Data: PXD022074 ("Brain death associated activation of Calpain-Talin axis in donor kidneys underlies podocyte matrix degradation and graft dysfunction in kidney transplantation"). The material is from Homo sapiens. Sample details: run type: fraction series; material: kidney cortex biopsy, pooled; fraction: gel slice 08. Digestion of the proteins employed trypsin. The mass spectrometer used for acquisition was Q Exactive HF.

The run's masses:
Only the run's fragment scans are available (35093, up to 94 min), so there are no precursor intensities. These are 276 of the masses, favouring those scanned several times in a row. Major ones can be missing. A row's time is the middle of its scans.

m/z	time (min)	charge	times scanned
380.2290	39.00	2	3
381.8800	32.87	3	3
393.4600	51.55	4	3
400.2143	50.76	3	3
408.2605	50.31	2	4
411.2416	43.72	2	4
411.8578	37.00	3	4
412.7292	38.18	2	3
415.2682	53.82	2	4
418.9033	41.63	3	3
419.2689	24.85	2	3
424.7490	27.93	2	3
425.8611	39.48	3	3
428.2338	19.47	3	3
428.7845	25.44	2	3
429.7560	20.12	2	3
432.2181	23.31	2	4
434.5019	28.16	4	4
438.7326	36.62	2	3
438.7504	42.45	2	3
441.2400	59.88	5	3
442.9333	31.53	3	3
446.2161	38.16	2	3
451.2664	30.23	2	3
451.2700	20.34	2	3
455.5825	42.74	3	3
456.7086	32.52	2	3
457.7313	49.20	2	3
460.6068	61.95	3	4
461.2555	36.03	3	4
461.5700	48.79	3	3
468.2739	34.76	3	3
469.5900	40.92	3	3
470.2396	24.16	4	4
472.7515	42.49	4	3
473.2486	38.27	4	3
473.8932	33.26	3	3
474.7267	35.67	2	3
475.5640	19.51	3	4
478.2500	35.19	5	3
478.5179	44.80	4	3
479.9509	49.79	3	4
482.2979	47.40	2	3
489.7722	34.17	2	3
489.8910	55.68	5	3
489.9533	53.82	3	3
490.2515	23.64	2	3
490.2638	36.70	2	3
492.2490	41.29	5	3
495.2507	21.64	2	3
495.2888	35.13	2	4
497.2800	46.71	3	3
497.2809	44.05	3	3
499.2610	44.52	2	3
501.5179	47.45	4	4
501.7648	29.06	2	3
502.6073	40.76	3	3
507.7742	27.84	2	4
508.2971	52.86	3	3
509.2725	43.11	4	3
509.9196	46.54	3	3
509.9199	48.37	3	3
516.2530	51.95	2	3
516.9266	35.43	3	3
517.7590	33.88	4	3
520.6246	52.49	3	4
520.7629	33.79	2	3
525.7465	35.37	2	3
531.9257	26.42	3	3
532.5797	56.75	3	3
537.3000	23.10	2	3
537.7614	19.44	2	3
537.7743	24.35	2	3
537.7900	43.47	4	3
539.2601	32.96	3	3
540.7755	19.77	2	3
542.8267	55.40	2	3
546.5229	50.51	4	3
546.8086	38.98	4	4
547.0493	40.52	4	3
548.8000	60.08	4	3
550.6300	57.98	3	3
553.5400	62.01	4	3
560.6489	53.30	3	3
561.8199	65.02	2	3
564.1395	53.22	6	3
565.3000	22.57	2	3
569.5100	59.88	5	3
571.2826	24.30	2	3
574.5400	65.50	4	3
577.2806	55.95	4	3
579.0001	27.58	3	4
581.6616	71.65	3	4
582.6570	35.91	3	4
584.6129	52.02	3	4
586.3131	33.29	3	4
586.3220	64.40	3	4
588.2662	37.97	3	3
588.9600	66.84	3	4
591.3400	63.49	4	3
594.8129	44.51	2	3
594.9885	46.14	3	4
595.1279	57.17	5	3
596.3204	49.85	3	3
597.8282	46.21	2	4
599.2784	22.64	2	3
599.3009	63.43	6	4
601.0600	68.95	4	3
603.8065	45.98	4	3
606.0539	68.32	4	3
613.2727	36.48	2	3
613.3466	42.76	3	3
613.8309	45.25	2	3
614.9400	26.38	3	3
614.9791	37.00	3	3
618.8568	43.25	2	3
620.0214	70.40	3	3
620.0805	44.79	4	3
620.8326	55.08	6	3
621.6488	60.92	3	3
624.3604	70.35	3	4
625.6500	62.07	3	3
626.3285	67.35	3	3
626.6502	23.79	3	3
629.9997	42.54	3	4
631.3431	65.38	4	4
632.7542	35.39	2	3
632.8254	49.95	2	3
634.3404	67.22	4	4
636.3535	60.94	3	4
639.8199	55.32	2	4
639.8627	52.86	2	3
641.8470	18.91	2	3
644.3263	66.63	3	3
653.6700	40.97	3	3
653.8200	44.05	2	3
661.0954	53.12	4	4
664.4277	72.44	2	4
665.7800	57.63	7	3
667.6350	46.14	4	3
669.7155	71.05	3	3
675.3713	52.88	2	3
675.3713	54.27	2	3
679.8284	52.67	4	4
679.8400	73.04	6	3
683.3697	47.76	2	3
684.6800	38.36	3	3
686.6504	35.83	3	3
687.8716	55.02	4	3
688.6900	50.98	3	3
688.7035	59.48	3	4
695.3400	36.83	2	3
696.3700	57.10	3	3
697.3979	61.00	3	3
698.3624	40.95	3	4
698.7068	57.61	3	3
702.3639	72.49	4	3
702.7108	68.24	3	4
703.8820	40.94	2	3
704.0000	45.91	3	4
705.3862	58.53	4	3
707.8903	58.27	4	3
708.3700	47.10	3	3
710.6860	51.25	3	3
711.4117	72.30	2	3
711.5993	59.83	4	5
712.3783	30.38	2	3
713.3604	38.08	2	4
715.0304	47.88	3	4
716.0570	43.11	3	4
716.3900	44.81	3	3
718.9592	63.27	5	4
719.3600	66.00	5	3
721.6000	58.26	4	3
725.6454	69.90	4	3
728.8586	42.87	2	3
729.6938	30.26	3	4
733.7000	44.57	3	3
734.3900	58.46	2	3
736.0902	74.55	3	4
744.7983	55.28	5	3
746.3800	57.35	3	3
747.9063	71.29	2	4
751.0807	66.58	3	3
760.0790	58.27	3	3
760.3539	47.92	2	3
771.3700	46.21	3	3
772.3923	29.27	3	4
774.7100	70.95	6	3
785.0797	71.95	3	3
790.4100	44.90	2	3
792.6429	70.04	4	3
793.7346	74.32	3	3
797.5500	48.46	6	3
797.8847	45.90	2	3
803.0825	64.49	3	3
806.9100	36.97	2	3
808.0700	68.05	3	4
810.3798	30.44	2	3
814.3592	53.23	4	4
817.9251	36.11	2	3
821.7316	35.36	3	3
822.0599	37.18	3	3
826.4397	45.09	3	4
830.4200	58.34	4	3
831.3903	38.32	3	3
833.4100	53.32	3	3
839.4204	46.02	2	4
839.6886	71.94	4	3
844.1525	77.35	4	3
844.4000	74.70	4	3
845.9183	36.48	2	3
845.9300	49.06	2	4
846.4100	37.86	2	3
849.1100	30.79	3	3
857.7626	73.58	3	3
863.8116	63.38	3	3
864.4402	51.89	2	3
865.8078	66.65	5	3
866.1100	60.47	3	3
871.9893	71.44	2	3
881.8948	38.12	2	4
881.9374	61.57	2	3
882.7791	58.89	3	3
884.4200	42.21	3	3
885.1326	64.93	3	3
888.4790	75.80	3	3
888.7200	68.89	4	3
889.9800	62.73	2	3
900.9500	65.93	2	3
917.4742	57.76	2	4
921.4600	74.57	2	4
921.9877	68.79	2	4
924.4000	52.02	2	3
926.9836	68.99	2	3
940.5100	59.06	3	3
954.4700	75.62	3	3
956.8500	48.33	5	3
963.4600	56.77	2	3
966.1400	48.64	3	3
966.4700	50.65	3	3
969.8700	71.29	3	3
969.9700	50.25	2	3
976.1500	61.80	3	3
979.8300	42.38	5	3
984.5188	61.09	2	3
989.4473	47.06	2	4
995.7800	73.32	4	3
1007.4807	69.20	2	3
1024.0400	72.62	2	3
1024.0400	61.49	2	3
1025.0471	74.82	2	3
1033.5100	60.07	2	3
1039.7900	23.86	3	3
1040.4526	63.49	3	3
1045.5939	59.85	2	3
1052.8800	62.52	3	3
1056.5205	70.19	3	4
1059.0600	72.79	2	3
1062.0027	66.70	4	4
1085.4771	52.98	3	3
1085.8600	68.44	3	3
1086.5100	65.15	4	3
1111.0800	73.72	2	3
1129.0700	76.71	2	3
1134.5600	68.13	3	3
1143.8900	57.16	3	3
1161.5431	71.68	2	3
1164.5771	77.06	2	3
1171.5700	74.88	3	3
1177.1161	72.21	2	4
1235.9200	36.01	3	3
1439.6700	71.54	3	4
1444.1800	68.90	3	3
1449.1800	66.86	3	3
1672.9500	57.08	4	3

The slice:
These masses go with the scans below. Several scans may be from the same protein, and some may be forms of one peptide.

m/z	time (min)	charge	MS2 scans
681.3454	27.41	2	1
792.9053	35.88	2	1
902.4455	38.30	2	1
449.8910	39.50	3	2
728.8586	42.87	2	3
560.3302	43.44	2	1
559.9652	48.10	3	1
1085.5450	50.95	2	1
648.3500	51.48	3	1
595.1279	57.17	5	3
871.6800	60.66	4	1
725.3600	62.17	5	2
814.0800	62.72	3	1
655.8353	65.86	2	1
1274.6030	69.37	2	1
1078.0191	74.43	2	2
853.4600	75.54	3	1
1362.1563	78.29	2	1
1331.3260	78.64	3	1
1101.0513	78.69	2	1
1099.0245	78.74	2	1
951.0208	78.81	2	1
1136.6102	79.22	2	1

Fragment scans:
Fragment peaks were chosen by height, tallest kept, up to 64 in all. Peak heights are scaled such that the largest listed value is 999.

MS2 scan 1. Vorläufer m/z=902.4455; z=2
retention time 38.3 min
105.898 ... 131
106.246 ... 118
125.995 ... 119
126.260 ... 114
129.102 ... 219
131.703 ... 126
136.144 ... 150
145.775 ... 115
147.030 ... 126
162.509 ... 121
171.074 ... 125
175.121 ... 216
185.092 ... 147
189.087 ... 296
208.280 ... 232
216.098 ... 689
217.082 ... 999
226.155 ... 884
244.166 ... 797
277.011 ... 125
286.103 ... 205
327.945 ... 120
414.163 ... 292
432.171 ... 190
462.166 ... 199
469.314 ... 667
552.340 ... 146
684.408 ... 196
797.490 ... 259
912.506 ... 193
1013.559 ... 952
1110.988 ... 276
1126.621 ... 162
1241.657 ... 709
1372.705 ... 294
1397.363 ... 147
Best candidate: SESQMDITDINTPKPK
Probability correct: 0.99
Protein: Neprilysin (MME, P08473)
Fragment matches:
| m/z | ion |
|---|---|
| 129.102 | y(1)-H2O |
| 189.087 | a(2) |
| 216.098 | int. SQ |
| 217.082 | b(2) |
| 226.155 | y(2)-H2O |
| 244.166 | y(2) |
| 286.103 | b(3)-H2O |
| 414.163 | b(4)-H2O |
| 432.171 | b(4) |
| 462.166 | int. SQMD |
| 469.314 | y(4) |
| 552.340 | y(5)-H2O |
| 684.408 | y(6) |
| 797.490 | y(7) |
| 912.506 | y(8) |
| 1013.559 | y(9) |
| 1241.657 | y(11) |
| 1372.705 | y(12) |

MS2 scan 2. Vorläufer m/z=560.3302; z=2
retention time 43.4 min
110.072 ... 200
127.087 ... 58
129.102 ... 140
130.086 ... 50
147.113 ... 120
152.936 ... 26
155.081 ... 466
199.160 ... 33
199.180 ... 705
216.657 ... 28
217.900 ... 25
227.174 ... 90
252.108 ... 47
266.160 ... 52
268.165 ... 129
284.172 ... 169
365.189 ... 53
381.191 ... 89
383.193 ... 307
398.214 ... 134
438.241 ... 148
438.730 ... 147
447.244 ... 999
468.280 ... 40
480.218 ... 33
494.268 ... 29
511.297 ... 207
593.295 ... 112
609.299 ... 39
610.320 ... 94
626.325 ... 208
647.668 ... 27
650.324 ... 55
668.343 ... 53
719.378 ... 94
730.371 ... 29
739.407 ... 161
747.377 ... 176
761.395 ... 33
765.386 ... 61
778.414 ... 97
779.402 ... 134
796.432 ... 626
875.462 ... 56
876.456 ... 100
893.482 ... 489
Best candidate: LLPGLDLNHK
Probability correct: 0.99
Protein: Neprilysin (MME, P08473)
Fragment matches:
| m/z | ion |
|---|---|
| 110.072 | immonium H |
| 127.087 | int. PG-CO |
| 129.102 | y(1)-H2O |
| 130.086 | y(1)-NH3 |
| 147.113 | y(1) |
| 155.081 | int. PG |
| 199.180 | a(2) |
| 227.174 | b(2) |
| 252.108 | int. NH |
| 266.160 | y(2)-H2O |
| 268.165 | int. LPG |
| 284.172 | y(2) |
| 381.191 | y(3)-NH3 |
| 383.193 | int. PGLD |
| 398.214 | y(3) |
| 438.241 | y(8)-H2O^2 |
| 438.730 | y(8)-NH3^2 |
| 447.244 | y(8)^2 |
| 480.218 | int. DLNH |
| 494.268 | y(4)-NH3 |
| 511.297 | y(4) |
| 609.299 | y(5)-NH3 |
| 610.320 | int. PGLDLN |
| 626.325 | y(5) |
| 739.407 | y(6) |
| 778.414 | y(7)-H2O |
| 779.402 | y(7)-NH3 |
| 796.432 | y(7) |
| 876.456 | y(8)-NH3 |
| 893.482 | y(8) |

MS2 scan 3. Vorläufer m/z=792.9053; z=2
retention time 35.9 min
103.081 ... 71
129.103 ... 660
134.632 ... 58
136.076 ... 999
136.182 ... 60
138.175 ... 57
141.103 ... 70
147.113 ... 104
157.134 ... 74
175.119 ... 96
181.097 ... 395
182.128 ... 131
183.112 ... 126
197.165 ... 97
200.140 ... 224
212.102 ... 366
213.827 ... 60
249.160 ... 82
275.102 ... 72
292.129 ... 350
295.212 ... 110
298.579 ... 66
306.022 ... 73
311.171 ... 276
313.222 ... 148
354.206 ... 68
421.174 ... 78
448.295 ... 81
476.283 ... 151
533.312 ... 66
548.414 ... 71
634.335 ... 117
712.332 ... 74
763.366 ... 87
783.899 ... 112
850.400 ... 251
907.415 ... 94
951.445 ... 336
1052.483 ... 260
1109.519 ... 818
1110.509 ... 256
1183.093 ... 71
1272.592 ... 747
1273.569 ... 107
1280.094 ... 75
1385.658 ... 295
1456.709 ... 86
Best candidate: KALYGTTSETATWR
Probability correct: 0.99
Protein: Neprilysin (MME, P08473)
Fragment matches:
| m/z | ion |
|---|---|
| 136.076 | immonium Y |
| 175.119 | y(1) |
| 182.128 | b(2)-H2O |
| 183.112 | b(2)-NH3 |
| 200.140 | b(2) |
| 295.212 | b(3)-H2O |
| 313.222 | b(3) |
| 476.283 | b(4) |
| 533.312 | b(5) |
| 634.335 | y(5) |
| 763.366 | y(6) |
| 783.899 | p-H2O^2 |
| 850.400 | y(7) |
| 951.445 | y(8) |
| 1052.483 | y(9) |
| 1109.519 | y(10) |
| 1272.592 | y(11) |
| 1385.658 | y(12) |
| 1456.709 | y(13) |

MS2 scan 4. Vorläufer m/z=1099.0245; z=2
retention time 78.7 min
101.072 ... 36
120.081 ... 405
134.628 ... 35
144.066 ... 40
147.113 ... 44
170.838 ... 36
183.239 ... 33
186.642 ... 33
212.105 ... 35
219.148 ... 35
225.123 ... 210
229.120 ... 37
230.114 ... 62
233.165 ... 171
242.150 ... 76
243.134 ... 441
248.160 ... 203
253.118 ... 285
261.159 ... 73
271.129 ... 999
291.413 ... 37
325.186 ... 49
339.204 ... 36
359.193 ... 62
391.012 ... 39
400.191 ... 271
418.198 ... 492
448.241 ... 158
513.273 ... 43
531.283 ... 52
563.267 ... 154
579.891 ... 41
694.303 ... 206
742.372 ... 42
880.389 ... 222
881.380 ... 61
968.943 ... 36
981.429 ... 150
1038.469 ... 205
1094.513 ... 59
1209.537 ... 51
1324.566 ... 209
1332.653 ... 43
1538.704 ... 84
Best candidate: (+42.01)-EVFIQTLDDLTWMDAETK
Probability correct: 0.80
Not ruled out: something unlisted [0.20]
Protein: Neprilysin (MME, P08473), if the peptide is right
Fragment matches:
| m/z | ion |
|---|---|
| 101.072 | immonium Q |
| 120.081 | immonium F |
| 144.066 | a(1) |
| 147.113 | y(1) |
| 229.120 | int. LD |
| 230.114 | int. QT |
| 233.165 | int. FI-CO |
| 242.150 | int. IQ |
| 243.134 | a(2) |
| 248.160 | y(2) |
| 253.118 | b(2)-H2O |
| 261.159 | int. FI |
| 271.129 | b(2) |
| 359.193 | y(3)-H2O |
| 400.191 | b(3)-H2O |
| 418.198 | b(3) |
| 448.241 | y(4) |
| 513.273 | b(4)-H2O |
| 531.283 | b(4) |
| 563.267 | y(5) |
| 694.303 | y(6) |
| 742.372 | b(6)-H2O |
| 880.389 | y(7) |
| 981.429 | y(8) |
| 1094.513 | y(9) |
| 1209.537 | y(10) |
| 1324.566 | y(11) |
| 1538.704 | y(13) |

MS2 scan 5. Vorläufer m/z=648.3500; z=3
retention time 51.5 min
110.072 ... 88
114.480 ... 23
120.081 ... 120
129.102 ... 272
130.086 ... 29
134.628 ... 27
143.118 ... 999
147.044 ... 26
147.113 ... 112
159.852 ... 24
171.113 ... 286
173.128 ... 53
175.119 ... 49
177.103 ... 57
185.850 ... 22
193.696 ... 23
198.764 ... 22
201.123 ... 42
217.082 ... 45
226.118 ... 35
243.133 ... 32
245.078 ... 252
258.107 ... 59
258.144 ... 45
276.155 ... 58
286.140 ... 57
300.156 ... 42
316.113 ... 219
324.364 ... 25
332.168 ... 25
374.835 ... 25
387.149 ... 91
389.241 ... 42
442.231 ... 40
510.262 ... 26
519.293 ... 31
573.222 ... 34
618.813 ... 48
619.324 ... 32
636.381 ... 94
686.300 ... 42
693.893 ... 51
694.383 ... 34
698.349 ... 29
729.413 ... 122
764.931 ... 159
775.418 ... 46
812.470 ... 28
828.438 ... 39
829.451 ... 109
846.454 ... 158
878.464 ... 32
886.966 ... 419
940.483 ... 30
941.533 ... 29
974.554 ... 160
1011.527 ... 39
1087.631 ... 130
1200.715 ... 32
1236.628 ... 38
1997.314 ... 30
Best candidate: AVDEAADALLKAKEELEK
Probability correct: 0.99
Protein: MICOS complex subunit MIC60 (IMMT, Q16891)
Fragment matches:
| m/z | ion |
|---|---|
| 129.102 | y(1)-H2O |
| 130.086 | y(1)-NH3 |
| 143.118 | a(2) |
| 147.113 | y(1) |
| 171.113 | b(2) |
| 217.082 | int. DE-CO |
| 243.133 | int. EL |
| 245.078 | int. DE |
| 258.107 | int. AAD |
| 258.144 | a(3) |
| 276.155 | y(2) |
| 286.140 | b(3) |
| 300.156 | int. DAL |
| 316.113 | int. DEA |
| 387.149 | int. DEAA |
| 389.241 | y(3) |
| 636.381 | y(11)^2 |
| 693.893 | y(12)^2 |
| 729.413 | y(13)^2 |
| 764.931 | y(14)^2 |
| 775.418 | y(6) |
| 828.438 | y(7)-H2O |
| 829.451 | y(15)^2 |
| 846.454 | y(7) |
| 886.966 | y(16)^2 |
| 974.554 | y(8) |
| 1087.631 | y(9) |
| 1200.715 | y(10) |

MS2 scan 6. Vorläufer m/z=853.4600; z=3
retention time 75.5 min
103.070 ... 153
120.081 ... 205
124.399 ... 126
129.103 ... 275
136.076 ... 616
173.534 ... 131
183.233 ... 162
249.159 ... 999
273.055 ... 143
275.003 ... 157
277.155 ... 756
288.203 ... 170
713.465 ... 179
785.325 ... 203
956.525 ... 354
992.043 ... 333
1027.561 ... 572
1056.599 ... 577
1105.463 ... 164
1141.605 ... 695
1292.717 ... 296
Best candidate: LYVEAAFAGESKHVVEDLIAQIR
Probability correct: 0.90
Protein: Neprilysin (MME, P08473)
Fragment matches:
| m/z | ion |
|---|---|
| 120.081 | immonium F |
| 136.076 | immonium Y |
| 249.159 | a(2) |
| 277.155 | b(2) |
| 288.203 | y(2) |
| 713.465 | y(6) |
| 956.525 | y(17)^2 |
| 992.043 | y(18)^2 |
| 1027.561 | y(19)^2 |
| 1056.599 | y(9) |
| 1141.605 | y(21)^2 |
| 1292.717 | y(11) |

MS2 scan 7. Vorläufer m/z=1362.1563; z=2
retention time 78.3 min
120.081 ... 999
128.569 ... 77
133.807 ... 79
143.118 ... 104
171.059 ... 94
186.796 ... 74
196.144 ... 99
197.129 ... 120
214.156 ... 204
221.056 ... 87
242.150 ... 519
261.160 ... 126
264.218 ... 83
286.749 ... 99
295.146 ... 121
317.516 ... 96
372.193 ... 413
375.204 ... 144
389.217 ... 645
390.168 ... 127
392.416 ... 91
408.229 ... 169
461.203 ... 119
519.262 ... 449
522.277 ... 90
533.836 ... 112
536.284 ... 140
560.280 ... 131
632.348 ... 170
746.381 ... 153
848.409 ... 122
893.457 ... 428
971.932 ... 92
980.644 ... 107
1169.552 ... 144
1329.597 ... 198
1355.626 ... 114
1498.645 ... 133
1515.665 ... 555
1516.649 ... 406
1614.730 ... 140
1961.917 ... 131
Best candidate: QLFFLNFAQVWC(+57.02)GTYRPEYAVN
Probability correct: 0.90
Protein: Neprilysin (MME, P08473)
Fragment matches:
| m/z | ion |
|---|---|
| 120.081 | immonium F |
| 214.156 | a(2) |
| 242.150 | b(2) |
| 261.160 | int. LF |
| 295.146 | int. FF |
| 372.193 | b(3)-NH3 |
| 375.204 | int. FLN |
| 389.217 | b(3) |
| 390.168 | int. PEY |
| 408.229 | int. LFF |
| 461.203 | int. PEYA |
| 519.262 | b(4)-NH3 |
| 536.284 | b(4) |
| 632.348 | b(5)-NH3 |
| 746.381 | b(6)-NH3 |
| 893.457 | b(7)-NH3 |
| 1169.552 | y(10) |
| 1329.597 | y(11) |
| 1498.645 | y(12)-NH3 |
| 1515.665 | y(12) |
| 1614.730 | y(13) |

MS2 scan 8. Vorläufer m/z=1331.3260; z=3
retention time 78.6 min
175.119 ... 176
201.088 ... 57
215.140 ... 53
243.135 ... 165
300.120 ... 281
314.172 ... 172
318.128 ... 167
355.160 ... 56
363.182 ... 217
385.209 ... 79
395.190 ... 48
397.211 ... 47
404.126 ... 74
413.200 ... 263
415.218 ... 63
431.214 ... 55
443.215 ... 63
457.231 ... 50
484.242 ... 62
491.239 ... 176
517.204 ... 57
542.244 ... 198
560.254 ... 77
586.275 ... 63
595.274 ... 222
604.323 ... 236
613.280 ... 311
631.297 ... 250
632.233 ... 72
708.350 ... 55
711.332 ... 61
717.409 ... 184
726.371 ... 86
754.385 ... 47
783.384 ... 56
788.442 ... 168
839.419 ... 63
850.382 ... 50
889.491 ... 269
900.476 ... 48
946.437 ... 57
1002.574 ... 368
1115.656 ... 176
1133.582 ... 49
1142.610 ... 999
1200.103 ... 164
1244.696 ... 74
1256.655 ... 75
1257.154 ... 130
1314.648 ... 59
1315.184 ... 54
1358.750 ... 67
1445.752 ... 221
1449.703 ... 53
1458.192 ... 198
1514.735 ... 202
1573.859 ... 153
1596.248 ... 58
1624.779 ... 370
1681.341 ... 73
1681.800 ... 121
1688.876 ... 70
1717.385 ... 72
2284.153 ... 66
Best candidate: ESTLEAIGYIC(+57.02)QDIDPEQLQDKSNEILTAIIQGMR
Probability correct: 0.99
Protein: Importin subunit beta-1 (KPNB1, Q14974)
Fragment matches:
| m/z | ion |
|---|---|
| 175.119 | y(1) |
| 201.088 | int. EA |
| 215.140 | int. TL |
| 243.135 | int. LE |
| 300.120 | b(3)-H2O |
| 314.172 | int. LEA |
| 318.128 | b(3) |
| 355.160 | int. PEQ |
| 363.182 | y(3) |
| 413.200 | b(4)-H2O |
| 415.218 | int. TLEA |
| 431.214 | b(4) |
| 491.239 | y(4) |
| 517.204 | int. IC(+57.02)QD |
| 542.244 | b(5)-H2O |
| 560.254 | b(5) |
| 604.323 | y(5) |
| 613.280 | b(6)-H2O |
| 631.297 | b(6) |
| 711.332 | int. PEQLQD |
| 717.409 | y(6) |
| 726.371 | b(7)-H2O |
| 783.384 | b(8)-H2O |
| 788.442 | y(7) |
| 889.491 | y(8) |
| 900.476 | y(16)-NH3^2 |
| 946.437 | b(9)-H2O |
| 1002.574 | y(9) |
| 1115.656 | y(10) |
| 1133.582 | y(20)-H2O^2 |
| 1142.610 | y(20)^2 |
| 1200.103 | y(21)^2 |
| 1244.696 | y(11) |
| 1256.655 | y(22)^2 |
| 1257.154 | y(22)^2+i |
| 1358.750 | y(12) |
| 1445.752 | y(13) |
| 1449.703 | y(25)-NH3^2 |
| 1458.192 | y(25)^2 |
| 1514.735 | y(26)^2 |
| 1573.859 | y(14) |
| 1624.779 | y(28)^2 |
| 1681.341 | y(29)^2 |
| 1688.876 | y(15) |
| 2284.153 | y(20) |

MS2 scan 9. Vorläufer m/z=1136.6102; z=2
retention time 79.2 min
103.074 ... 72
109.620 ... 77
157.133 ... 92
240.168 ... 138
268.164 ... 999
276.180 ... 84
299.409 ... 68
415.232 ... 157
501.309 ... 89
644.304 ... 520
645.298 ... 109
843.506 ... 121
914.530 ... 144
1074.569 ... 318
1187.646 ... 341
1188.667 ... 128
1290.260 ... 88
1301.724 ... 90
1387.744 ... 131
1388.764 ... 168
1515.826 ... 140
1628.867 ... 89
Best candidate: (+26.02)-IQFNDLQSLLC(+57.02)ATLQNVLR
Probability correct: 0.90
Protein: Importin subunit beta-1 (KPNB1, Q14974)
Fragment matches:
| m/z | ion |
|---|---|
| 240.168 | a(2) |
| 268.164 | b(2) |
| 415.232 | b(3) |
| 501.309 | y(4) |
| 644.304 | b(5) |
| 843.506 | y(7) |
| 914.530 | y(8) |
| 1074.569 | y(9) |
| 1187.646 | y(10) |
| 1515.826 | y(13) |

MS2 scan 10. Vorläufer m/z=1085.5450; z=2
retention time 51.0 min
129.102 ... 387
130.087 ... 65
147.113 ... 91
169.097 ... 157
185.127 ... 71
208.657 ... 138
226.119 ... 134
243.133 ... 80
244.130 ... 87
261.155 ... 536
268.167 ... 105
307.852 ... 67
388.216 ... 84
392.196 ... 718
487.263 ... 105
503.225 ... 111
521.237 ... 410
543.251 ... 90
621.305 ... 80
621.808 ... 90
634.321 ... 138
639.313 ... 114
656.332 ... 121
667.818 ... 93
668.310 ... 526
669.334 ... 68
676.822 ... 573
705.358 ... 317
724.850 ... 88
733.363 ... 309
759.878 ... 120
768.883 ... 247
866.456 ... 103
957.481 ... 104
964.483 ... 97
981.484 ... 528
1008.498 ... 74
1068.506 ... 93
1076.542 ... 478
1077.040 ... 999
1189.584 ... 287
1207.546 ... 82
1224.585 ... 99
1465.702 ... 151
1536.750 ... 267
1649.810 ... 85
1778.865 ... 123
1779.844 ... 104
Best candidate: QEERLPIDENQLALEMNK
Probability correct: 0.99
Protein: Neprilysin (MME, P08473)
Fragment matches:
| m/z | ion |
|---|---|
| 129.102 | y(1)-H2O |
| 130.087 | y(1)-NH3 |
| 147.113 | y(1) |
| 185.127 | int. LA |
| 243.133 | int. LE |
| 244.130 | y(2)-NH3 |
| 261.155 | y(2) |
| 392.196 | y(3) |
| 503.225 | y(4)-H2O |
| 521.237 | y(4) |
| 543.251 | b(4) |
| 634.321 | y(5) |
| 639.313 | b(5)-NH3 |
| 656.332 | b(5) |
| 667.818 | b(11)-H2O^2 |
| 668.310 | b(11)-NH3^2 |
| 676.822 | b(11)^2 |
| 705.358 | y(6) |
| 724.850 | b(12)-NH3^2 |
| 733.363 | b(12)^2 |
| 759.878 | b(13)-H2O^2 |
| 768.883 | b(13)^2 |
| 964.483 | b(8)-NH3 |
| 981.484 | b(8) |
| 1076.542 | p-H2O^2 |
| 1077.040 | p-NH3^2 |
| 1189.584 | y(10) |
| 1207.546 | b(10)-NH3 |
| 1224.585 | b(10) |
| 1536.750 | b(13) |
| 1778.865 | b(15) |

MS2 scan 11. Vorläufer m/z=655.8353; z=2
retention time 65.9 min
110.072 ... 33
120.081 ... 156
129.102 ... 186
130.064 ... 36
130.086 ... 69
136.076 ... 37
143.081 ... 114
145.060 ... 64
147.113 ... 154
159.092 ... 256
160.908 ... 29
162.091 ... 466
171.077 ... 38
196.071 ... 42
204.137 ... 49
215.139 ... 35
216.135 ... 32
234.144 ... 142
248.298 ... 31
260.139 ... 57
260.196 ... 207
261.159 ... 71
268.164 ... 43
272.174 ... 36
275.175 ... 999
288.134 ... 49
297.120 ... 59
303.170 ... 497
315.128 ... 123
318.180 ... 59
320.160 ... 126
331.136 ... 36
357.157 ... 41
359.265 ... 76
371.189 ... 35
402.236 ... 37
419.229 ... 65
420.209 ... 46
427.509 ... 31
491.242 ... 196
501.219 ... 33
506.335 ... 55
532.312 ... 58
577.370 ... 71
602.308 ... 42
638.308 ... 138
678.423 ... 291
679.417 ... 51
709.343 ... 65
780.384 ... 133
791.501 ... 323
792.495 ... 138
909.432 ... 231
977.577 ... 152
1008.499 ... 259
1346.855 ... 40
Best candidate: (+26.02)-LYVEAAFAGESK
Probability correct: 0.85
Not ruled out: something unlisted [0.15]
Protein: Neprilysin (MME, P08473)
Fragment matches:
| m/z | ion |
|---|---|
| 120.081 | immonium F |
| 129.102 | y(1)-H2O |
| 130.086 | y(1)-NH3 |
| 136.076 | immonium Y |
| 143.081 | int. AA |
| 147.113 | y(1) |
| 216.135 | y(2)-H2O |
| 234.144 | y(2) |
| 275.175 | a(2) |
| 303.170 | b(2) |
| 371.189 | int. VEAA |
| 402.236 | b(3) |
| 420.209 | y(4) |
| 491.242 | y(5) |
| 602.308 | b(5) |
| 638.308 | y(6) |
| 709.343 | y(7) |
| 780.384 | y(8) |
| 909.432 | y(9) |
| 1008.499 | y(10) |

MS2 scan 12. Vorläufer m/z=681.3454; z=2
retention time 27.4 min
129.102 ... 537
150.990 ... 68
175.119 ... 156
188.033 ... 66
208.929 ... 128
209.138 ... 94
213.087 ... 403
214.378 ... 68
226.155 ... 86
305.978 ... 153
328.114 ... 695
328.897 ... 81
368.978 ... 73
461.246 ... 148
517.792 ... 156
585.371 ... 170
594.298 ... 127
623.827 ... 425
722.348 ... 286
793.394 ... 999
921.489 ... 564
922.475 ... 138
Best candidate: DPDIKAQYQQR
Probability correct: 0.99
Protein: Importin subunit beta-1 (KPNB1, Q14974)
Fragment matches:
| m/z | ion |
|---|---|
| 175.119 | y(1) |
| 213.087 | b(2) |
| 328.114 | b(3) |
| 461.246 | y(7)^2 |
| 517.792 | y(8)^2 |
| 594.298 | y(4) |
| 623.827 | y(10)^2 |
| 722.348 | y(5) |
| 793.394 | y(6) |
| 921.489 | y(7) |

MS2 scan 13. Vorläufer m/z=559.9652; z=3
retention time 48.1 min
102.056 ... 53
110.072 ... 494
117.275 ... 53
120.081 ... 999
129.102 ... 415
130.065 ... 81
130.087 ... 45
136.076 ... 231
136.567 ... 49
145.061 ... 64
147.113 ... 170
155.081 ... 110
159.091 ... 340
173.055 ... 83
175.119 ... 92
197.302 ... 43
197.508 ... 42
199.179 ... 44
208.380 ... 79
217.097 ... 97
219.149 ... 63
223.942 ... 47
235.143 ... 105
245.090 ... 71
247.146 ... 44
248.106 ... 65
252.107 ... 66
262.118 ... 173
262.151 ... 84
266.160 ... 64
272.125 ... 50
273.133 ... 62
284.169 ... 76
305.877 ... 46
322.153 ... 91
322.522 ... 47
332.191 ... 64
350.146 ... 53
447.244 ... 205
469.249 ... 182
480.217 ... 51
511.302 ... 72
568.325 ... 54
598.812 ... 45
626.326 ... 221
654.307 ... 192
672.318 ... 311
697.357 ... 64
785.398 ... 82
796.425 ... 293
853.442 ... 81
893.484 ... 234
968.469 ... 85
Against scan 2, this peptide measures about 558.23 Da heavier. Shared peaks include scan 2's y(1), y(2), y(4), y(5), y(7), y(8) and y(8)^2. Moved by the same mass: scan 2's b(2) to 785.398 (b(7) here).
Best candidate: N(+0.98)GEEKLLPGLDLNHK
Probability correct: 0.98
Protein: Neprilysin (MME, P08473)
Fragment matches:
| m/z | ion |
|---|---|
| 102.056 | immonium E |
| 110.072 | immonium H |
| 129.102 | y(1)-H2O |
| 130.087 | y(1)-NH3 |
| 145.061 | a(2) |
| 147.113 | y(1) |
| 173.055 | b(2) |
| 266.160 | y(2)-H2O |
| 284.169 | y(2) |
| 447.244 | y(8)^2 |
| 480.217 | int. DLNH |
| 511.302 | y(4) |
| 626.326 | y(5) |
| 654.307 | b(6)-H2O |
| 672.318 | b(6) |
| 785.398 | b(7) |
| 796.425 | y(7) |
| 893.484 | y(8) |

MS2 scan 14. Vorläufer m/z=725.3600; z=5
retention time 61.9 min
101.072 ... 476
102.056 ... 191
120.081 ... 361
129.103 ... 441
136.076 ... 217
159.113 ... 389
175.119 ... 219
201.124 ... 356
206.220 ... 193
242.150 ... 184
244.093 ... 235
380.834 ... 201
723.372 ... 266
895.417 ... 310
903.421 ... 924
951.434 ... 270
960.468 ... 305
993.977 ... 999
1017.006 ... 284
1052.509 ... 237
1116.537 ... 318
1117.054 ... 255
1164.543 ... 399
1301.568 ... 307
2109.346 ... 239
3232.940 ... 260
Best candidate: IDQLEGDHQLIQEALIFDN(+0.98)KHTNYTMEHIR
Probability correct: 0.30
Not ruled out: IDQLEGDHQLIQEALIFDNKHTN(+0.98)YTMEHIR [0.05]; something unlisted [0.65]
Protein: Alpha-actinin-1 (ACTN1, P12814), if the peptide is right
Fragment matches, taking the likeliest candidate:
| m/z | ion |
|---|---|
| 101.072 | immonium Q |
| 102.056 | immonium E |
| 120.081 | immonium F |
| 136.076 | immonium Y |
| 175.119 | y(1) |
| 201.124 | a(2) |
| 895.417 | y(14)-NH3^2 |
| 951.434 | y(15)-H2O^2 |
| 960.468 | y(15)^2 |
| 1017.006 | y(16)^2 |
| 1052.509 | y(17)^2 |
| 1117.054 | y(18)^2 |
| 1164.543 | y(9) |

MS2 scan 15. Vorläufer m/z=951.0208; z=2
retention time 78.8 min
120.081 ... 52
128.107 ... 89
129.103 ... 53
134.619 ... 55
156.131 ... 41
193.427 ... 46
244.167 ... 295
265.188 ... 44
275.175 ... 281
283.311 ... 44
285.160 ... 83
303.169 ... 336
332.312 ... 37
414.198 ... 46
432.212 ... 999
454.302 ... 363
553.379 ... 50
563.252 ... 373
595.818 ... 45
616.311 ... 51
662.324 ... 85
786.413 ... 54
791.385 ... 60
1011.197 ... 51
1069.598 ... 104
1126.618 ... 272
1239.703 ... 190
Best candidate: (+42.01)-LFEMVLGPAAYNVPLPK
Probability correct: 0.85
Not ruled out: something unlisted [0.15]
Protein: MICOS complex subunit MIC60 (IMMT, Q16891)
Fragment matches:
| m/z | ion |
|---|---|
| 120.081 | immonium F |
| 128.107 | a(1) |
| 129.103 | y(1)-H2O |
| 244.167 | y(2) |
| 275.175 | a(2) |
| 285.160 | b(2)-H2O |
| 303.169 | b(2) |
| 414.198 | b(3)-H2O |
| 432.212 | b(3) |
| 454.302 | y(4) |
| 553.379 | y(5) |
| 563.252 | b(4) |
| 616.311 | int. PAAYNV |
| 662.324 | b(5) |
| 1069.598 | y(10) |
| 1126.618 | y(11) |
| 1239.703 | y(12) |

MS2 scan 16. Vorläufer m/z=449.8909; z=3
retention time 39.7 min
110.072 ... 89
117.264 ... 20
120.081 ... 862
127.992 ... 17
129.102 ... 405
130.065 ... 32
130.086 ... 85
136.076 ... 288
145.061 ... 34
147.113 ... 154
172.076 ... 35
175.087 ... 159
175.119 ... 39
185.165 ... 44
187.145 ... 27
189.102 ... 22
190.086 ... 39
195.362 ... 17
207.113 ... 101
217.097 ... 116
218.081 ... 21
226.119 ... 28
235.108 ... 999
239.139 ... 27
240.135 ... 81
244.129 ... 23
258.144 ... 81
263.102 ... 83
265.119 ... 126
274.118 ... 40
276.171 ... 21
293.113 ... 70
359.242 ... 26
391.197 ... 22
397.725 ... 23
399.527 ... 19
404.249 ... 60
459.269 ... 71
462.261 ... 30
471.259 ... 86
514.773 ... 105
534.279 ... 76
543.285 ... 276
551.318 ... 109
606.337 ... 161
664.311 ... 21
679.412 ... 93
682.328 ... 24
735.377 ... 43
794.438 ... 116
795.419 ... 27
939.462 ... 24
Best candidate: DFGSFDKFKEK
Probability correct: 0.99
Protein: Superoxide dismutase [Mn], mitochondrial (SOD2, P04179)
Fragment matches:
| m/z | ion |
|---|---|
| 120.081 | immonium F |
| 129.102 | y(1)-H2O |
| 130.086 | y(1)-NH3 |
| 145.061 | int. GS |
| 147.113 | y(1) |
| 235.108 | a(2) |
| 244.129 | int. DK |
| 258.144 | y(2)-H2O |
| 263.102 | b(2) |
| 276.171 | int. KF |
| 391.197 | int. FDK |
| 397.725 | y(6)^2 |
| 404.249 | y(3) |
| 471.259 | y(7)^2 |
| 514.773 | y(8)^2 |
| 534.279 | y(9)-H2O^2 |
| 543.285 | y(9)^2 |
| 551.318 | y(4) |
| 679.412 | y(5) |
| 794.438 | y(6) |

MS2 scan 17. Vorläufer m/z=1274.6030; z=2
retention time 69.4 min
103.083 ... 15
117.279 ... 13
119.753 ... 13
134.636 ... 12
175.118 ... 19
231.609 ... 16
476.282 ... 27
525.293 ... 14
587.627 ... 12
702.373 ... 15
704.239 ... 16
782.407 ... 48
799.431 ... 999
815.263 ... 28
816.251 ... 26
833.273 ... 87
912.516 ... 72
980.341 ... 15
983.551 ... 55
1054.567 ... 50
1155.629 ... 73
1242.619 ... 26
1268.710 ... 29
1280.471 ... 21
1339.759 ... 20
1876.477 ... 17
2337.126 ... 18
Best candidate: (+42.01)-ANC(+57.02)SDNEFTQALTAAIPPESLTR
Probability correct: 0.80
Not ruled out: something unlisted [0.20]
Protein: MICOS complex subunit MIC60 (IMMT, Q16891), if the peptide is right
Fragment matches:
| m/z | ion |
|---|---|
| 175.118 | y(1) |
| 476.282 | y(4) |
| 702.373 | y(6) |
| 704.239 | b(6) |
| 782.407 | y(7)-NH3 |
| 799.431 | y(7) |
| 815.263 | b(7)-H2O |
| 816.251 | b(7)-NH3 |
| 833.273 | b(7) |
| 912.516 | y(8) |
| 980.341 | b(8) |
| 983.551 | y(9) |
| 1155.629 | y(11) |
| 1268.710 | y(12) |
| 1280.471 | b(11) |
| 1339.759 | y(13) |

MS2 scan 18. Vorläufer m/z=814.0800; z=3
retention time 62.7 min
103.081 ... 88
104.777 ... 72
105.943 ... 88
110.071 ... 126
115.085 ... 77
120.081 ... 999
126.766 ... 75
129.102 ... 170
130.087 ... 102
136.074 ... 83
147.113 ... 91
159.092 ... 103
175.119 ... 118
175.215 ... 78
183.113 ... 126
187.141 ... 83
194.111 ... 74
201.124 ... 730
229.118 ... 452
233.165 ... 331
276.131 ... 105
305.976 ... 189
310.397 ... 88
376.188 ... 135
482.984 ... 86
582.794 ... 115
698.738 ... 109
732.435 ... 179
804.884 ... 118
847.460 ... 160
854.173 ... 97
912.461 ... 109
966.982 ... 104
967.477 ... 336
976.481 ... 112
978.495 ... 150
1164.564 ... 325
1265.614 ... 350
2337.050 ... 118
Best candidate: EVFIQTLDDLTWMDAETKKR at M+1
Probability correct: 0.80
Not ruled out: EVFIQ(+0.98)TLDDLTWMDAETKKR [0.10]
Protein: Neprilysin (MME, P08473)
Fragment matches, taking the likeliest candidate:
| m/z | ion |
|---|---|
| 120.081 | immonium F |
| 159.092 | immonium W |
| 175.119 | y(1) |
| 201.124 | a(2) |
| 229.118 | b(2) |
| 376.188 | b(3) |
| 582.794 | y(9)^2 |
| 732.435 | y(6) |
| 804.884 | y(13)^2 |
| 847.460 | y(7) |
| 966.982 | y(16)-H2O^2 |
| 967.477 | y(16)-NH3^2 |
| 978.495 | y(8) |
| 1164.564 | y(9) |
| 1265.614 | y(10) |

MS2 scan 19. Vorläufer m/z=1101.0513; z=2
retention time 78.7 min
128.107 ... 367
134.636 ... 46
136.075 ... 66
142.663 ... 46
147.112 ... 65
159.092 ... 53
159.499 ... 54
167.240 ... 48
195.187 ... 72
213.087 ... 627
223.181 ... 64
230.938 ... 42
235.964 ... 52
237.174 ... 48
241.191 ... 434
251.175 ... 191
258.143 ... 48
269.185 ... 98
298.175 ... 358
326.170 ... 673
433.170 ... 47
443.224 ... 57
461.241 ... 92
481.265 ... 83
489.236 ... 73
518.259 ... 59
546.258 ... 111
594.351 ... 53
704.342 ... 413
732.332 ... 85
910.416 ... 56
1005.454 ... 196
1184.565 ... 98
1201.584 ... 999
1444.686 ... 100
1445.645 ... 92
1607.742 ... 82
Best candidate: (+42.01)-LLPDIYGWPVATENWEQK
Probability correct: 0.35
Not ruled out: something unlisted [0.65]
Protein: Neprilysin (MME, P08473), if the peptide is right
Fragment matches:
| m/z | ion |
|---|---|
| 128.107 | a(1) |
| 136.075 | immonium Y |
| 147.112 | y(1) |
| 159.092 | immonium W |
| 213.087 | int. PD |
| 241.191 | a(2) |
| 251.175 | b(2)-H2O |
| 258.143 | y(2)-NH3 |
| 269.185 | b(2) |
| 326.170 | int. LPD |
| 481.265 | b(4) |
| 489.236 | int. PDIY |
| 546.258 | int. PDIYG |
| 594.351 | b(5) |
| 704.342 | y(5) |
| 732.332 | int. PDIYGW |
| 1005.454 | y(8) |
| 1184.565 | y(10)-NH3 |
| 1201.584 | y(10) |
| 1444.686 | y(12) |
| 1607.742 | y(13) |

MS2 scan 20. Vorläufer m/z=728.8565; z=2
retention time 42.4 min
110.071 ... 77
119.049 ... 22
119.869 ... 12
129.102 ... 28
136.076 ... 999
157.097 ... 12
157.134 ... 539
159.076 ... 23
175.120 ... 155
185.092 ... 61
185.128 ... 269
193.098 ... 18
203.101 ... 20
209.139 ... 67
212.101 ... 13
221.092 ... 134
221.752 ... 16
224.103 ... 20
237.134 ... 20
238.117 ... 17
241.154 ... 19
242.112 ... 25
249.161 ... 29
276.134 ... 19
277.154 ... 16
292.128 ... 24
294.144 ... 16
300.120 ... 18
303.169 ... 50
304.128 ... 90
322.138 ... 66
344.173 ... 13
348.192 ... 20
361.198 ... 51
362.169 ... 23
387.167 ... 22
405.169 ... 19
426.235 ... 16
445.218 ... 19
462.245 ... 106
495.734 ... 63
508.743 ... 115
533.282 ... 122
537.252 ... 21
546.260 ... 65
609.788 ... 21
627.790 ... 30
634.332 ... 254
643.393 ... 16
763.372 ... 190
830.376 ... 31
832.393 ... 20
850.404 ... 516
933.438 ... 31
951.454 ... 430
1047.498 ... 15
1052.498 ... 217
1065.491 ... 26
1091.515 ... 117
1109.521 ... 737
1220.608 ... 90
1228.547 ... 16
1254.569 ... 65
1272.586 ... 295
Relative to scan 3, the neutral mass is about 128.10 Da lighter. Shared peaks include scan 3's y(1), y(5), y(6), y(7), y(8), y(9), y(10) and y(11). Moved by the same mass: scan 3's b(3) to 185.128 (b(2) here), b(4) to 348.192 (b(3) here).
Best candidate: ALYGTTSETATWR
Probability correct: 0.99
Protein: Neprilysin (MME, P08473)
Fragment matches:
| m/z | ion |
|---|---|
| 136.076 | immonium Y |
| 157.134 | a(2) |
| 159.076 | int. GT |
| 175.120 | y(1) |
| 185.092 | int. TT-H2O |
| 185.128 | b(2) |
| 193.098 | int. YG-CO |
| 203.101 | int. TT |
| 221.092 | int. YG |
| 249.161 | int. LY-CO |
| 277.154 | int. LY |
| 304.128 | int. YGT-H2O |
| 322.138 | int. YGT |
| 344.173 | y(2)-NH3 |
| 348.192 | b(3) |
| 361.198 | y(2) |
| 445.218 | y(3)-NH3 |
| 462.245 | y(3) |
| 533.282 | y(4) |
| 546.260 | y(10)-H2O^2 |
| 627.790 | y(11)-H2O^2 |
| 634.332 | y(5) |
| 763.372 | y(6) |
| 832.393 | y(7)-H2O |
| 850.404 | y(7) |
| 933.438 | y(8)-H2O |
| 951.454 | y(8) |
| 1052.498 | y(9) |
| 1091.515 | y(10)-H2O |
| 1109.521 | y(10) |
| 1254.569 | y(11)-H2O |
| 1272.586 | y(11) |

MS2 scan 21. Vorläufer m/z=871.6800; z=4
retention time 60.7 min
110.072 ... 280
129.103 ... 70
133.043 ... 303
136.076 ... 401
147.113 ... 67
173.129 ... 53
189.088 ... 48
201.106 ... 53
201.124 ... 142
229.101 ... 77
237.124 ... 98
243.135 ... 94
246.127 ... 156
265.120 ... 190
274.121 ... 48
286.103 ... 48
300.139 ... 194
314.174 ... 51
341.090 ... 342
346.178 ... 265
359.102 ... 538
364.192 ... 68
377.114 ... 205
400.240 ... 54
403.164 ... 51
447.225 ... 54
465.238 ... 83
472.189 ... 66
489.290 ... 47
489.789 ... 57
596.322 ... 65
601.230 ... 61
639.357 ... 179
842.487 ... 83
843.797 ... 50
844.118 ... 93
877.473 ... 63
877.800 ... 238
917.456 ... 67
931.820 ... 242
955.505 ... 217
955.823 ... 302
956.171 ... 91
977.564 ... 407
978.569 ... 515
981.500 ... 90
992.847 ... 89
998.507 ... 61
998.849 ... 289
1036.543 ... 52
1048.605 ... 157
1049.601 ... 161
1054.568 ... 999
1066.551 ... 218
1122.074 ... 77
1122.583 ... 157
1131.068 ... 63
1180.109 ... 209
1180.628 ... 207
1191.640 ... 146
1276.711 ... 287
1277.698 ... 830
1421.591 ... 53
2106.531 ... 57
Best candidate: ESC(+57.02)LEAYTGIVQGLKGDQENVHPDVMLVQPR at M+1
Probability correct: 0.55
Not ruled out: ESC(+57.02)LEAYTGIVQ(+0.98)GLKGDQENVHPDVMLVQPR [0.30]
Protein: Importin subunit beta-1 (KPNB1, Q14974)
Fragment matches, taking the likeliest candidate:
| m/z | ion |
|---|---|
| 110.072 | immonium H |
| 133.043 | immonium C(cam) |
| 136.076 | immonium Y |
| 189.088 | a(2) |
| 314.174 | int. LEA |
| 359.102 | b(3)-H2O |
| 377.114 | b(3) |
| 403.164 | int. C(+57.02)LE |
| 472.189 | b(4)-H2O |
| 596.322 | y(10)^2 |
| 601.230 | b(5)-H2O |
| 842.487 | y(7) |
| 877.473 | y(24)^3 |
| 877.800 | y(24)^3+i |
| 917.456 | y(16)^2 |
| 931.820 | y(25)^3 |
| 955.505 | y(26)^3 |
| 981.500 | y(17)^2 |
| 998.507 | y(27)^3 |
| 998.849 | y(27)^3+i |
| 1036.543 | y(9)-H2O |
| 1054.568 | y(9) |
| 1066.551 | y(19)^2 |
| 1122.074 | y(20)-NH3^2 |
| 1122.583 | y(20)-NH3^2+i |
| 1180.109 | y(21)^2 |
| 1191.640 | y(10) |

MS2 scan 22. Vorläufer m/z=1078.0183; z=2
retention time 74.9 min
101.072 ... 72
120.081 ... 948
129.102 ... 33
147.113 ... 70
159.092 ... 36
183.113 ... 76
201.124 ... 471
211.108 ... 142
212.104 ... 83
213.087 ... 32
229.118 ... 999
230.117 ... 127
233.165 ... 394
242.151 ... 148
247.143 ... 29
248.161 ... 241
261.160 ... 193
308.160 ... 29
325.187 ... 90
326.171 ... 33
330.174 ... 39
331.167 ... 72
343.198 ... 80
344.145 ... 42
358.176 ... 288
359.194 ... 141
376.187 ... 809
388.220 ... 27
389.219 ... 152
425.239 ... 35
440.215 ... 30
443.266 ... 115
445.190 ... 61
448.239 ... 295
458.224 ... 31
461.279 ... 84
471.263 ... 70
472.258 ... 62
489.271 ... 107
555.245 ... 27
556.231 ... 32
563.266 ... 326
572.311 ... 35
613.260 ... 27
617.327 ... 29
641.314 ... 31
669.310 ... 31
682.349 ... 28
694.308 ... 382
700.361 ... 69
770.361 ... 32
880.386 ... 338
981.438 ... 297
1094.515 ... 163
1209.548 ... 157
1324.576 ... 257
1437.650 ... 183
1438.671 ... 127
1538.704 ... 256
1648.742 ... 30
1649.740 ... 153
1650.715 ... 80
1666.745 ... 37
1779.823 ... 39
Best candidate: EVFIQTLDDLTWMDAETK
Probability correct: 0.99
Protein: Neprilysin (MME, P08473)
Fragment matches:
| m/z | ion |
|---|---|
| 101.072 | immonium Q |
| 120.081 | immonium F |
| 129.102 | y(1)-H2O |
| 147.113 | y(1) |
| 159.092 | immonium W |
| 201.124 | a(2) |
| 211.108 | b(2)-H2O |
| 229.118 | b(2) |
| 233.165 | int. FI-CO |
| 242.151 | int. IQ |
| 247.143 | int. VF |
| 248.161 | y(2) |
| 261.160 | int. FI |
| 325.187 | int. IQT-H2O |
| 343.198 | int. IQT |
| 344.145 | int. LDD |
| 358.176 | b(3)-H2O |
| 359.194 | y(3)-H2O |
| 376.187 | b(3) |
| 389.219 | int. FIQ |
| 445.190 | int. TLDD |
| 448.239 | y(4) |
| 458.224 | int. QTLD |
| 461.279 | a(4) |
| 471.263 | b(4)-H2O |
| 489.271 | b(4) |
| 563.266 | y(5) |
| 617.327 | b(5) |
| 694.308 | y(6) |
| 700.361 | b(6)-H2O |
| 880.386 | y(7) |
| 981.438 | y(8) |
| 1094.515 | y(9) |
| 1209.548 | y(10) |
| 1324.576 | y(11) |
| 1437.650 | y(12) |
| 1538.704 | y(13) |
| 1648.742 | y(14)-H2O |
| 1649.740 | y(14)-NH3 |
| 1666.745 | y(14) |

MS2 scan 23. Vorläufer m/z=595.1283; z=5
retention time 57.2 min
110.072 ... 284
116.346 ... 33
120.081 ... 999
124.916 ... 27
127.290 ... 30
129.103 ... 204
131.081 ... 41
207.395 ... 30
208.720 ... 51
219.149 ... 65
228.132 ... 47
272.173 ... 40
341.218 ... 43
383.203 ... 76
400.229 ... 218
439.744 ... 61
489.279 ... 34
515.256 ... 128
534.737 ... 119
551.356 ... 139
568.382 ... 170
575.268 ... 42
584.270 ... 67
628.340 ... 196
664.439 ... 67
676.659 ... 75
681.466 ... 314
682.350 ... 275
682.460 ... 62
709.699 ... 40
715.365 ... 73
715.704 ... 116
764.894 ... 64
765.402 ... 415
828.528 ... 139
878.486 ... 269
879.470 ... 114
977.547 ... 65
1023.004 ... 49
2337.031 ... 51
Best candidate: KVLINLFVGTDDKNSVNHVIHIDQPR
Probability correct: 0.90
Protein: Neprilysin (MME, P08473)
Fragment matches:
| m/z | ion |
|---|---|
| 110.072 | immonium H |
| 120.081 | immonium F |
| 228.132 | int. IN |
| 272.173 | y(2) |
| 341.218 | int. LIN |
| 383.203 | y(6)^2 |
| 400.229 | y(3) |
| 439.744 | y(7)^2 |
| 489.279 | y(8)^2 |
| 515.256 | y(4) |
| 551.356 | b(5)-NH3 |
| 568.382 | b(5) |
| 628.340 | y(5) |
| 664.439 | b(6)-NH3 |
| 681.466 | b(6) |
| 682.350 | y(18)^3 |
| 715.365 | y(19)^3 |
| 715.704 | y(19)^3+i |
| 764.894 | y(13)^2 |
| 765.402 | y(6) |
| 828.528 | b(7) |
| 878.486 | y(7) |
| 977.547 | y(8) |
| 1023.004 | y(18)^2 |

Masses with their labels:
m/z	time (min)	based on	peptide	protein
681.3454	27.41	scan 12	DPDIKAQYQQR	KPNB1
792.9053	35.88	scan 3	KALYGTTSETATWR	MME
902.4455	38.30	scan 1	SESQMDITDINTPKPK	MME
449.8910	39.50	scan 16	DFGSFDKFKEK	SOD2
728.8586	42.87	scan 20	ALYGTTSETATWR	MME
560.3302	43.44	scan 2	LLPGLDLNHK	MME
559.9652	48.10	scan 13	N(+0.98)GEEKLLPGLDLNHK	MME
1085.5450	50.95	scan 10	QEERLPIDENQLALEMNK	MME
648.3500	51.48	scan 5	AVDEAADALLKAKEELEK	IMMT
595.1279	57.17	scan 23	KVLINLFVGTDDKNSVNHVIHIDQPR	MME
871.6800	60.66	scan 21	ESC(+57.02)LEAYTGIVQGLKGDQENVHPDVMLVQPR at M+1 (uncertain)	KPNB1
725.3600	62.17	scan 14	IDQLEGDHQLIQEALIFDN(+0.98)KHTNYTMEHIR (only a guess)	ACTN1, if the peptide is right
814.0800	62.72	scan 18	EVFIQTLDDLTWMDAETKKR at M+1 (uncertain)	MME
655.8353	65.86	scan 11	(+26.02)-LYVEAAFAGESK	MME
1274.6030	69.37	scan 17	(+42.01)-ANC(+57.02)SDNEFTQALTAAIPPESLTR (uncertain)	IMMT, if the peptide is right
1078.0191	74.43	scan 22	EVFIQTLDDLTWMDAETK	MME
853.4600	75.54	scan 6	LYVEAAFAGESKHVVEDLIAQIR	MME
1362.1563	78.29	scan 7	QLFFLNFAQVWC(+57.02)GTYRPEYAVN	MME
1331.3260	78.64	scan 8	ESTLEAIGYIC(+57.02)QDIDPEQLQDKSNEILTAIIQGMR	KPNB1
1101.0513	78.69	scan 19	(+42.01)-LLPDIYGWPVATENWEQK (only a guess)	MME, if the peptide is right
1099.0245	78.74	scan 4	(+42.01)-EVFIQTLDDLTWMDAETK (uncertain)	MME, if the peptide is right
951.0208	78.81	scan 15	(+42.01)-LFEMVLGPAAYNVPLPK	IMMT
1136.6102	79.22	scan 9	(+26.02)-IQFNDLQSLLC(+57.02)ATLQNVLR	KPNB1

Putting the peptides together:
- Scans 1, 2, 3, 6, 7, 10, 11, 13, 18, 20, 22 and 23: 12 peptides of Neprilysin (MME, P08473). These scans cover residues 4-19, 198-223, 258-275, 396-409, 426-468 and 669-705 of its 750 residues. Scans 4 and 19 may belong here too.
- Scans 5 and 15: 2 peptides of MICOS complex subunit MIC60 (IMMT, Q16891). These scans cover residues 85-101 and 287-304 of its 758 residues. Scan 17 may belong here too.
- Scans 8, 9, 12 and 21: 4 peptides of Importin subunit beta-1 (KPNB1, Q14974). These scans cover residues 69-79, 148-182, 575-593 and 763-793 of its 876 residues.